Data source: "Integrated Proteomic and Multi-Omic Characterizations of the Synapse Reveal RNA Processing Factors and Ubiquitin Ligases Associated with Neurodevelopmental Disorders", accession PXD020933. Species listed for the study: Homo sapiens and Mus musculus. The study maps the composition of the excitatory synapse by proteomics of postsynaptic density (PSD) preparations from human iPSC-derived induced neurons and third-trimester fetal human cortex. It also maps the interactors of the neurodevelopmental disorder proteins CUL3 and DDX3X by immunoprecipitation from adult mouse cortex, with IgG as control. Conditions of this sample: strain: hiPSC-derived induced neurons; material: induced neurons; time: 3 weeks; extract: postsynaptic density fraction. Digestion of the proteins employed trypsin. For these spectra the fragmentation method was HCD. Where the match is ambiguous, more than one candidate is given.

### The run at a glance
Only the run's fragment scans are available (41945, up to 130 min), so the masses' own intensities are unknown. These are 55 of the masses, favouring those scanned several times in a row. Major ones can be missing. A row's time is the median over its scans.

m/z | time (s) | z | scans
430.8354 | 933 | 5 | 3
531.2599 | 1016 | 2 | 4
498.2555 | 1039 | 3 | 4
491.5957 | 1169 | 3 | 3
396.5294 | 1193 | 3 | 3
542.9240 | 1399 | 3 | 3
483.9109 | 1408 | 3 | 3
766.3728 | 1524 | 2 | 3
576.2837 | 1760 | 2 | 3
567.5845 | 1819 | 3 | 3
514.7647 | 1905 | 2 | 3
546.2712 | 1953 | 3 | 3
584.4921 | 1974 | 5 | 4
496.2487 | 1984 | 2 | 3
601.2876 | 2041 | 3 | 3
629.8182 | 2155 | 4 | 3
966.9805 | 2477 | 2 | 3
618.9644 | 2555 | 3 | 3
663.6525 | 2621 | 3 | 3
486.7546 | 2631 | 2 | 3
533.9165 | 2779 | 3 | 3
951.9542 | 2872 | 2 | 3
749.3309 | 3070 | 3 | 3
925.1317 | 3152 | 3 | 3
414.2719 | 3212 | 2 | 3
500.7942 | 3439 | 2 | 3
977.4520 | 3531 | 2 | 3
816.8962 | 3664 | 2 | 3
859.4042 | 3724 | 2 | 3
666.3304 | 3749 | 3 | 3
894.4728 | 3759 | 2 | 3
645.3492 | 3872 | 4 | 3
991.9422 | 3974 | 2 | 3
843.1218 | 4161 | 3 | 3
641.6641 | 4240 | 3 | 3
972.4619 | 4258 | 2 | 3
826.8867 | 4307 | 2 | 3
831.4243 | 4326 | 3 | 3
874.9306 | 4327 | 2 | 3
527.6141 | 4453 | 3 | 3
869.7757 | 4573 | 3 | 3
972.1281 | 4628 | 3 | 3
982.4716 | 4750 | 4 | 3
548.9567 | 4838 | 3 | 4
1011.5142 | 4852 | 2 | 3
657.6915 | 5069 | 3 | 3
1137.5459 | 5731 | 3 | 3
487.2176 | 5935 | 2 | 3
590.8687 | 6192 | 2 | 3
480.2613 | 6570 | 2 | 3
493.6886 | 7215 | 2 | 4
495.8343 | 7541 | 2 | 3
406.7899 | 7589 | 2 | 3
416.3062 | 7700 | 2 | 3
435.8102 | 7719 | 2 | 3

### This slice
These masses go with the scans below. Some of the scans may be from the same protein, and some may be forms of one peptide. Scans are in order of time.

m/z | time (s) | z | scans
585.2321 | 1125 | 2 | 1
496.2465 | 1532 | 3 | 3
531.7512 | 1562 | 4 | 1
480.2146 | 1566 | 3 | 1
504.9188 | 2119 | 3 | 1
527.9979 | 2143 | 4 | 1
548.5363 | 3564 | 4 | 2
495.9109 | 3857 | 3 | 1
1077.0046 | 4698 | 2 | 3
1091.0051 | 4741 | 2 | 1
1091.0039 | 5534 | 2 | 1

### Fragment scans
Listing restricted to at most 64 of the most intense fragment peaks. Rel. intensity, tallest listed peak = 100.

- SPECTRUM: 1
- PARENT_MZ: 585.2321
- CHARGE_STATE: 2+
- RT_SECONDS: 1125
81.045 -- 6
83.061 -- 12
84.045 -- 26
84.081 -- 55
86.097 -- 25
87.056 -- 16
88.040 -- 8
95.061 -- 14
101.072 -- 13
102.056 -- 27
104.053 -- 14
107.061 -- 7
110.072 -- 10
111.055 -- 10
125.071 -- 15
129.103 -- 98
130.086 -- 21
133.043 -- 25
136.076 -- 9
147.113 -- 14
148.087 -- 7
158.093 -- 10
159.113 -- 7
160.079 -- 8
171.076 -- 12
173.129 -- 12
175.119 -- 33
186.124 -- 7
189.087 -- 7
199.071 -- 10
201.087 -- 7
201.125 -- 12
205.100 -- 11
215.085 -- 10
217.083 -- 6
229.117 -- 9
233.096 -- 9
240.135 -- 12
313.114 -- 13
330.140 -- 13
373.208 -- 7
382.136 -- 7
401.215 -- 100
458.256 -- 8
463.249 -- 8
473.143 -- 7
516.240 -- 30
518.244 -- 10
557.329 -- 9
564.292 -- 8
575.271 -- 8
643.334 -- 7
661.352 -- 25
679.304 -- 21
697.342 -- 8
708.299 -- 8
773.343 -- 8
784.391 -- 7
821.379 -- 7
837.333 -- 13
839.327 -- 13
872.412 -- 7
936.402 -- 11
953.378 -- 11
Sequence: ESNC(cam)YDPER [firm, 99%]
Source protein: Clathrin heavy chain 1 (CLTC, Q00610)
Peak labels:
84.05 imm(E-H2O)
87.06 imm(N)
88.04 imm(D)
102.06 a1
133.04 imm(C(cam))
136.08 imm(Y)
158.09 y1-NH3
175.12 y1
189.09 a2
199.07 b2-H2O
217.08 b2
313.11 b3-H2O
401.22 y3
473.14 b4-H2O
516.24 y4
679.30 y5
839.33 y6
953.38 y7

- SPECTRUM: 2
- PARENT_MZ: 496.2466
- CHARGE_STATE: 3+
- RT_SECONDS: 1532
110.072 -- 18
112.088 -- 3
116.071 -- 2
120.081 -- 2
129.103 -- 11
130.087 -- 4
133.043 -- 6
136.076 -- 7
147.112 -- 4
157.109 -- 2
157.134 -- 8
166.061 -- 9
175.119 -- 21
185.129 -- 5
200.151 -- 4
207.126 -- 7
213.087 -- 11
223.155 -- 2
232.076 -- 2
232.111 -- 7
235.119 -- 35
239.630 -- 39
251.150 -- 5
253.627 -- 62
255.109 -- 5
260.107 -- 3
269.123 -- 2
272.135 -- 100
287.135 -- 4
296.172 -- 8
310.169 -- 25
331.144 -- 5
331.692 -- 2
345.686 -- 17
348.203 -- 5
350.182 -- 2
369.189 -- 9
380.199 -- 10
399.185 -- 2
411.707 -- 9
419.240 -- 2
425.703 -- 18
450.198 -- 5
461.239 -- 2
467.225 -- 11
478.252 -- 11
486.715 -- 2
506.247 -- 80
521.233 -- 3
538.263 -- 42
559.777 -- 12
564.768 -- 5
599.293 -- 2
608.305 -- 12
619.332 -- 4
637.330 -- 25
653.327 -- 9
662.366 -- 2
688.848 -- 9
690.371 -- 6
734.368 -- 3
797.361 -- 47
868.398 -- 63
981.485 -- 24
Sequence: RDPHLAC(cam)VAYER [firm, 99%]
Source protein: Clathrin heavy chain 1 (CLTC, Q00610) (or a close relative)
Peak labels:
110.07 imm(H)
112.09 imm(R-NH3)
133.04 imm(C(cam))
136.08 imm(Y)
157.11 y1-H2O
157.13 int(LA-CO)
175.12 y1
185.13 int(LA)
207.13 int(PH-CO)
213.09 int(DP)
223.16 int(HL-CO)
232.08 int(AC(cam))
232.11 int(C(cam)V-CO)
235.12 int(PH)
251.15 int(HL)
253.63 b4^2
255.11 b2-NH3
260.11 int(C(cam)V)
272.14 b2
287.14 y2-NH3
310.17 b5^2
331.14 int(AC(cam)V)
345.69 b6^2
348.20 int(PHL)
369.19 b3
399.19 y6^2
419.24 int(PHLA)
425.70 b7^2
450.20 y3-NH3
467.23 y3
478.25 a4
506.25 b4
521.23 y4-NH3
538.26 y4
559.78 y9^2
599.29 y10-H2O^2
608.31 y10^2
619.33 b5
637.33 y5
690.37 b6
797.36 y6
868.40 y7
981.49 y8

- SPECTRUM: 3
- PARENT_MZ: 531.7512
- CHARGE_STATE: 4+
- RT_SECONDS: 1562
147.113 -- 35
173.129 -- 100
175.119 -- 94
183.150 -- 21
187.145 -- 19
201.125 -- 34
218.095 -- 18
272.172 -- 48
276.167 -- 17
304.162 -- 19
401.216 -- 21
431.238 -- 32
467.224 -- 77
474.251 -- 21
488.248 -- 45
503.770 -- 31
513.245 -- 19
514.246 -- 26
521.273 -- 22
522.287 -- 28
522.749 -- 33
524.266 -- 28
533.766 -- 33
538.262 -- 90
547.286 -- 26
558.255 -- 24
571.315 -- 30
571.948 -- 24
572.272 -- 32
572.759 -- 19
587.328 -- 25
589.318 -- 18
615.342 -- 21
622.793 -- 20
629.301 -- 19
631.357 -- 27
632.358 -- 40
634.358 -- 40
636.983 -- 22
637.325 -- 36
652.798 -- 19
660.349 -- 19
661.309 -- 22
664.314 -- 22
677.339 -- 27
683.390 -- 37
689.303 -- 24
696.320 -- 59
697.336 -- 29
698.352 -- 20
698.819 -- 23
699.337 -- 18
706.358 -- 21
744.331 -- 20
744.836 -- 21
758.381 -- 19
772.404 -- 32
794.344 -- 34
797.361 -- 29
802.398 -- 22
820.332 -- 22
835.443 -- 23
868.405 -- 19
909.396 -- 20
Sequence: (cam)-YC(cam)EKRDPHLAC(cam)VAYER [speculative, 35%]; alternatively YC(cam)EK(cam)RDPHLAC(cam)VAYER [speculative, 20%]; alternatively YC(cam)EKRDPH(cam)LAC(cam)VAYER [speculative, 15%]
Source protein: Clathrin heavy chain 1 (CLTC, Q00610) (or a close relative), if the peptide is right
Peak labels for the leading candidate:
175.12 y1
304.16 y2
467.22 y3
538.26 y4
637.33 y5
664.31 b10^2
744.33 b11^2
744.84 b11^2 13C
797.36 y6
868.41 y7
909.40 b6

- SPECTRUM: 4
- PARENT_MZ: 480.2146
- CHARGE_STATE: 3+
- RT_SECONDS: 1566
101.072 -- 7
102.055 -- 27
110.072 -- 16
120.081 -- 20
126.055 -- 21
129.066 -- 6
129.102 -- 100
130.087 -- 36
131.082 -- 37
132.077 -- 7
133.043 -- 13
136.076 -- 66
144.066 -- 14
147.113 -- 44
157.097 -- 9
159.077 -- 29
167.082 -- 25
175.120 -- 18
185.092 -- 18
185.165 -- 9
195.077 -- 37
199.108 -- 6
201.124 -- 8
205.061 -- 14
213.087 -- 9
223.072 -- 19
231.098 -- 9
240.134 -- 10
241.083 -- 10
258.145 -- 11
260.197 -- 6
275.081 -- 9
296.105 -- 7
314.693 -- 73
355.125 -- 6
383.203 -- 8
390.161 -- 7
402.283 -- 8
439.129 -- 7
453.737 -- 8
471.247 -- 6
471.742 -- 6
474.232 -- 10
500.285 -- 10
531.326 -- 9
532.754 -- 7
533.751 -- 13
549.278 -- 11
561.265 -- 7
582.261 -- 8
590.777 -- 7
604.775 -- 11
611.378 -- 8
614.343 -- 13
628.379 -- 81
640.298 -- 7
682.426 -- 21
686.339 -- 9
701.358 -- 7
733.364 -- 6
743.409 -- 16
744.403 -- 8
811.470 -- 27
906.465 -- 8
Sequence: (ac)-ESNC(cam)YDPERVK [good, 85%]
Source protein: Clathrin heavy chain 1 (CLTC, Q00610)
Peak labels:
102.06 imm(E)
129.10 y1-H2O
130.09 y1-NH3
133.04 imm(C(cam))
136.08 imm(Y)
144.07 a1
147.11 y1
231.10 a2
241.08 b2-H2O
314.69 y5^2
355.13 b3-H2O
383.20 int(PER)
402.28 y3
439.13 int(C(cam)YD)
453.74 y7^2
531.33 y4
533.75 y8^2
582.26 y9-NH3^2
590.78 y9^2
628.38 y5
743.41 y6
906.47 y7

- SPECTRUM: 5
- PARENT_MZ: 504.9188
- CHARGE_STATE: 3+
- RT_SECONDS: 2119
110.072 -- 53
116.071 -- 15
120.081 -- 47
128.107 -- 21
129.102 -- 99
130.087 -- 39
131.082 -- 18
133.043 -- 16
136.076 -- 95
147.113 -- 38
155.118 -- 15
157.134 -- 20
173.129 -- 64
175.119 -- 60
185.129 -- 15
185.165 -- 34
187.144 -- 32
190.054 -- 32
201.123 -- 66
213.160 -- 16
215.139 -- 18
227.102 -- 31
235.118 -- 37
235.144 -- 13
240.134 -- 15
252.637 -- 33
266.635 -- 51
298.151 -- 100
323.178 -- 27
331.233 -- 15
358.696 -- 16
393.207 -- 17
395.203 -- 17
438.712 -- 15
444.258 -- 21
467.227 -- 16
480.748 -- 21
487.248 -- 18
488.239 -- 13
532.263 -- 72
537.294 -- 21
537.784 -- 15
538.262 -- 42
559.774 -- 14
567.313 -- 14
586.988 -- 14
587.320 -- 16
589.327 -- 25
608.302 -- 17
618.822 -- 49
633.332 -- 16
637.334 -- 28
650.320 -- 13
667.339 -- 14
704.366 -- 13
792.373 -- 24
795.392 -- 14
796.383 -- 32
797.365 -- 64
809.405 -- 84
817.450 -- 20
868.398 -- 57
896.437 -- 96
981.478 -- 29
Compared with scan 2, this peptide measures about 26.02 Da heavier. Recurring here: that scan's y3, y4, y5, y6, y7, y8, y9^2 and y10^2. Moved by the same mass, divided by the ion's charge: scan 2's b2 to 298.15, b3 to 395.20, b4 to 532.26, b4^2 to 266.64, b5^2 to 323.18.
Sequence: (+26)-RDPHLAC(cam)VAYER [fair, 80%]
Source protein: Clathrin heavy chain 1 (CLTC, Q00610) (or a close relative), if the peptide is right
Peak labels:
110.07 imm(H)
133.04 imm(C(cam))
136.08 imm(Y)
175.12 y1
266.64 b4^2
298.15 b2
323.18 b5^2
358.70 b6^2
395.20 b3
438.71 b7^2
467.23 y3
532.26 b4
538.26 y4
559.77 y9^2
608.30 y10^2
637.33 y5
797.37 y6
868.40 y7
981.48 y8

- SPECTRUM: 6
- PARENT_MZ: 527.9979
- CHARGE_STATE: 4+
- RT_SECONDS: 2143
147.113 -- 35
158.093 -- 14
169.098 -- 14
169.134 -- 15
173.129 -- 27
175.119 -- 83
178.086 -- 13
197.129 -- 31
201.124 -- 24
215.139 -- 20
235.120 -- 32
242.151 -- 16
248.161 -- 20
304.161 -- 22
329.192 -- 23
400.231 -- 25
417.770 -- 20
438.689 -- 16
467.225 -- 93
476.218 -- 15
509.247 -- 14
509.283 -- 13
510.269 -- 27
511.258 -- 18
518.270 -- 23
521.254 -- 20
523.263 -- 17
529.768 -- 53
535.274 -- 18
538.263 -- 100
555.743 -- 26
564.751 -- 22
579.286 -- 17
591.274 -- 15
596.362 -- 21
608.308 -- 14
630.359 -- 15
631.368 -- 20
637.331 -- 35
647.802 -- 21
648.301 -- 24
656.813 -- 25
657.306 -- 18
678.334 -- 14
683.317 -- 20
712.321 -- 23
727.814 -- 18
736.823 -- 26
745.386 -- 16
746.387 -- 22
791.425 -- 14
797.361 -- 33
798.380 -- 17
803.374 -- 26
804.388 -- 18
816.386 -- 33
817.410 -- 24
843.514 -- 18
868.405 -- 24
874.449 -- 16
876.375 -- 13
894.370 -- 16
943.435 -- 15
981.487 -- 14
Compared with scan 2, the neutral mass is about 622.24 Da heavier. Shared peaks include scan 2's y1, y3, y4, y5, y6, y7, y8 and y10^2. Shifted by that mass, divided by the ion's charge: that scan's b2 to 894.37 (b6 here), b4^2 to 564.75 (b8^2 here), b6^2 to 656.81 (b10^2 here), b7^2 to 736.82 (b11^2 here).
Sequence: (ac)-YC(cam)EKRDPHLAC(cam)VAYER [good, 90%]
Source protein: Clathrin heavy chain 1 (CLTC, Q00610) (or a close relative)
Peak labels:
158.09 y1-NH3
175.12 y1
178.09 a1
235.12 int(PH)
304.16 y2
400.23 int(KRD)
438.69 b6-H2O^2
467.23 y3
538.26 y4
555.74 b8-H2O^2
564.75 b8^2
608.31 y10^2
637.33 y5
647.80 b10-H2O^2
648.30 b10-NH3^2
656.81 b10^2
657.31 y11-NH3^2
727.81 b11-H2O^2
736.82 b11^2
797.36 y6
868.41 y7
876.38 b6-H2O
894.37 b6
943.44 y15-H2O^2
981.49 y8

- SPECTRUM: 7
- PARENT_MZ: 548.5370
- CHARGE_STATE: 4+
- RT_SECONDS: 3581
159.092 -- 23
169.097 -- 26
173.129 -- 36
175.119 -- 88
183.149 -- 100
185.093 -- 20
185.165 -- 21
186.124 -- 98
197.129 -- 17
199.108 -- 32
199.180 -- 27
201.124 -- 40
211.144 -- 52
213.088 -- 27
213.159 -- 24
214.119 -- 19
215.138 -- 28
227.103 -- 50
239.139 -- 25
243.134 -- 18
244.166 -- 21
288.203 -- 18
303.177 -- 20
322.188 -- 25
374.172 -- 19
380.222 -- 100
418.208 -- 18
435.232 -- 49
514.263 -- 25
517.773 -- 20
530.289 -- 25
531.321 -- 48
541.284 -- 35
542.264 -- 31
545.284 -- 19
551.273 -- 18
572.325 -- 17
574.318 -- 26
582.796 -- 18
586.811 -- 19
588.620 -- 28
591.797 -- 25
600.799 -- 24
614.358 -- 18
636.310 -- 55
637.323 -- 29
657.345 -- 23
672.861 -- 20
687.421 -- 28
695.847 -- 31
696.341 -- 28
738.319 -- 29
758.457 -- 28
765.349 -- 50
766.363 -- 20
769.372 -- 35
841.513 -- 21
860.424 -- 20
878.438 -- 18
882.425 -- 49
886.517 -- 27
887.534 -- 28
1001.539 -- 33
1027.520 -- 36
Sequence: RKDPELW(diox)GSVLLESNPYR [speculative, 35%]
Source protein: Clathrin heavy chain 1 (CLTC, Q00610), if the peptide is right
Peak labels:
159.09 imm(W)
175.12 y1
374.17 y6-H2O^2
418.21 y3-NH3
435.23 y3
542.26 b9-H2O^2
551.27 b9^2
591.80 b10-H2O^2
600.80 b10^2
636.31 y5
657.35 b11^2
765.35 y6
860.42 y7-H2O
878.44 y7

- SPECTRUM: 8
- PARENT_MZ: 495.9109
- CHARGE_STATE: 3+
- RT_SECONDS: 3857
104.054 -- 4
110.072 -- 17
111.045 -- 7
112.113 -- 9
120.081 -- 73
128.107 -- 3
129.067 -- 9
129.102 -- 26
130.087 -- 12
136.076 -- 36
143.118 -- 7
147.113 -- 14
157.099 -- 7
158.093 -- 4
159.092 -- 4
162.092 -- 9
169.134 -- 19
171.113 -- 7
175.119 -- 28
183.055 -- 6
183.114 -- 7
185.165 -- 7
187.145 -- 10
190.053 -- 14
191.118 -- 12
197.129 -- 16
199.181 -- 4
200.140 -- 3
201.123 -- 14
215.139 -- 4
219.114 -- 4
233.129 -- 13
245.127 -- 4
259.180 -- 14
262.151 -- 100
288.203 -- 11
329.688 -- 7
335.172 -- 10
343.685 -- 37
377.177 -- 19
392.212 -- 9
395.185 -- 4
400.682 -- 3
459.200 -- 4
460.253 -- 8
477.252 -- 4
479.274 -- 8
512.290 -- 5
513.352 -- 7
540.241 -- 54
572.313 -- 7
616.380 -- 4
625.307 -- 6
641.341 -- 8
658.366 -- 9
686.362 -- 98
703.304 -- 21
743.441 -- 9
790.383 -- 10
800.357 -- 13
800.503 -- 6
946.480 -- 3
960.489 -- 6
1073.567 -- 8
Sequence: (+26)-FLRENPYYDSR [fair, 80%]
Source protein: Clathrin heavy chain 1 (CLTC, Q00610), if the peptide is right
Peak labels:
120.08 imm(F)
136.08 imm(Y)
158.09 y1-NH3
175.12 y1
245.13 y2-NH3
259.18 a2
262.15 y2
335.17 b5-NH3^2
343.69 b5^2
377.18 y3
392.21 b6^2
400.68 y6^2
540.24 y4
572.31 b4
658.37 a5
686.36 b5
703.30 y5
800.36 y6
946.48 b7

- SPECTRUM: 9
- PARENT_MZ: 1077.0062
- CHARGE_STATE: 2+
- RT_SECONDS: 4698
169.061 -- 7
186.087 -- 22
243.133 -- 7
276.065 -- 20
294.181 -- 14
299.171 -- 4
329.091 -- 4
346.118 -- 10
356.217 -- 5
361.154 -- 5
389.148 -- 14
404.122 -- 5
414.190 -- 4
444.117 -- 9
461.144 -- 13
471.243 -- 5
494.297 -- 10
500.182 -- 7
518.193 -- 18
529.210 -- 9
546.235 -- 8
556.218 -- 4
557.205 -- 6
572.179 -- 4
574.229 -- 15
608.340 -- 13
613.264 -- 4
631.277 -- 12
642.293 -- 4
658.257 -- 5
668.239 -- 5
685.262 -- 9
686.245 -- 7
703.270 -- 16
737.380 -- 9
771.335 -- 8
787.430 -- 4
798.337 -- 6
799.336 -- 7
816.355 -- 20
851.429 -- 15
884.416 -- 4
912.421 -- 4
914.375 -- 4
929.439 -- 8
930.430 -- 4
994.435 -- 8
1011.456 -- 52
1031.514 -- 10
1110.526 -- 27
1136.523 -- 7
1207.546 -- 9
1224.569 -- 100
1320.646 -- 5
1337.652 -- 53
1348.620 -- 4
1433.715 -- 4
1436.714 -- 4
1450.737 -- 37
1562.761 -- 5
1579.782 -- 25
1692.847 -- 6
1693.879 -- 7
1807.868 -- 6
Sequence: GQC(cam)DLELINVC(cam)NENSLFK [firm, 99%]
Source protein: Clathrin heavy chain 1 (CLTC, Q00610)
Peak labels:
169.06 b2-NH3
186.09 b2
243.13 int(LE)
276.07 int(C(cam)D)
294.18 y2
329.09 b3-NH3
346.12 b3
356.22 int(LEL)
389.15 int(C(cam)DL)
404.12 int(QC(cam)D)
444.12 b4-NH3
461.14 b4
471.24 int(DLEL)
494.30 y4
518.19 int(C(cam)DLE)
546.24 a5
556.22 b5-H2O
557.21 b5-NH3
574.23 b5
608.34 y5
685.26 b6-H2O
686.25 b6-NH3
703.27 b6
737.38 y6
799.34 b7-NH3
816.36 b7
851.43 y7
912.42 b8-NH3
929.44 b8
994.44 y8-NH3
1011.46 y8
1110.53 y9
1207.55 y10-NH3
1224.57 y10
1337.65 y11
1433.72 y12-NH3
1450.74 y12
1562.76 y13-NH3
1579.78 y13

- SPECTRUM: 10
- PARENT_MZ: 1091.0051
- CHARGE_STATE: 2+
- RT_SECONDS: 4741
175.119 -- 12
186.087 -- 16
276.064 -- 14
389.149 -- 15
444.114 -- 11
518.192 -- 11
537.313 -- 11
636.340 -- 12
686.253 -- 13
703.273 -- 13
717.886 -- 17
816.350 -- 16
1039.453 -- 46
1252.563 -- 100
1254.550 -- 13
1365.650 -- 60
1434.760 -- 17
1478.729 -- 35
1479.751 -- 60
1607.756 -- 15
Sequence: GQC(cam)DLELINVC(cam)NENS(fo)LFK [speculative, 35%]
Source protein: Clathrin heavy chain 1 (CLTC, Q00610), if the peptide is right
Peak labels:
186.09 b2
276.06 int(C(cam)D)
389.15 int(C(cam)DL)
444.11 b4-NH3
518.19 int(C(cam)DLE)
636.34 y5
686.25 b6-NH3
703.27 b6
816.35 b7
1039.45 y8
1252.56 y10
1365.65 y11
1478.73 y12

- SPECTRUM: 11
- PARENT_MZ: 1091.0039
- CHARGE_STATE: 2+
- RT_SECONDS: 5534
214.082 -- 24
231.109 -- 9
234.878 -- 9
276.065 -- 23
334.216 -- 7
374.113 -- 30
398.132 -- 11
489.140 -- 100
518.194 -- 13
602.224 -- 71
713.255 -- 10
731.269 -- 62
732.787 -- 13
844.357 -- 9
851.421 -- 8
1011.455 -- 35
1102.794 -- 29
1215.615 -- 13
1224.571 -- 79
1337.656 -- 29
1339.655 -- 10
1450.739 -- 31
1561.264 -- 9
Against scan 9, the neutral mass is about 28.00 Da heavier. Shared peaks include that scan's y7, y8, y10, y11 and y12. Shifted by that mass: that scan's b2 to 214.08, b3 to 374.11, b4 to 489.14, b5 to 602.22, b6 to 731.27.
Sequence: (fo)-GQC(cam)DLELINVC(cam)NENSLFK [good, 90%]
Source protein: Clathrin heavy chain 1 (CLTC, Q00610)
Peak labels:
214.08 b2
276.07 int(C(cam)D)
374.11 b3
489.14 b4
518.19 int(C(cam)DLE)
602.22 b5
713.26 b6-H2O
731.27 b6
844.36 b7
851.42 y7
1011.46 y8
1224.57 y10
1337.66 y11
1450.74 y12

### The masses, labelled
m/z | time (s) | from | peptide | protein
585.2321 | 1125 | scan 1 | ESNC(cam)YDPER | CLTC
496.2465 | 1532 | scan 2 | RDPHLAC(cam)VAYER | CLTC (or a close relative)
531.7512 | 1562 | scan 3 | (cam)-YC(cam)EKRDPHLAC(cam)VAYER (only a guess) | CLTC (or a close relative), if the peptide is right
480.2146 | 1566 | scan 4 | (ac)-ESNC(cam)YDPERVK | CLTC
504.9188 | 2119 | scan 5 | (+26)-RDPHLAC(cam)VAYER (uncertain) | CLTC (or a close relative), if the peptide is right
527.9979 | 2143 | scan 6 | (ac)-YC(cam)EKRDPHLAC(cam)VAYER | CLTC (or a close relative)
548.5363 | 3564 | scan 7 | RKDPELW(diox)GSVLLESNPYR (only a guess) | CLTC, if the peptide is right
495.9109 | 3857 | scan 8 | (+26)-FLRENPYYDSR (uncertain) | CLTC, if the peptide is right
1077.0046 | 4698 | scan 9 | GQC(cam)DLELINVC(cam)NENSLFK | CLTC
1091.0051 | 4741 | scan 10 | GQC(cam)DLELINVC(cam)NENS(fo)LFK (only a guess) | CLTC, if the peptide is right
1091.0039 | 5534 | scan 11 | (fo)-GQC(cam)DLELINVC(cam)NENSLFK | CLTC

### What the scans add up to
- Scans 1, 2, 4, 6, 9 and 11: 5 peptides of Clathrin heavy chain 1 (CLTC, Q00610). These scans cover residues 750-760 and 908-941 of its 1675 residues. 2 of the peptides could also come from a close relative. Scans 3, 5, 7, 8 and 10 may belong here too.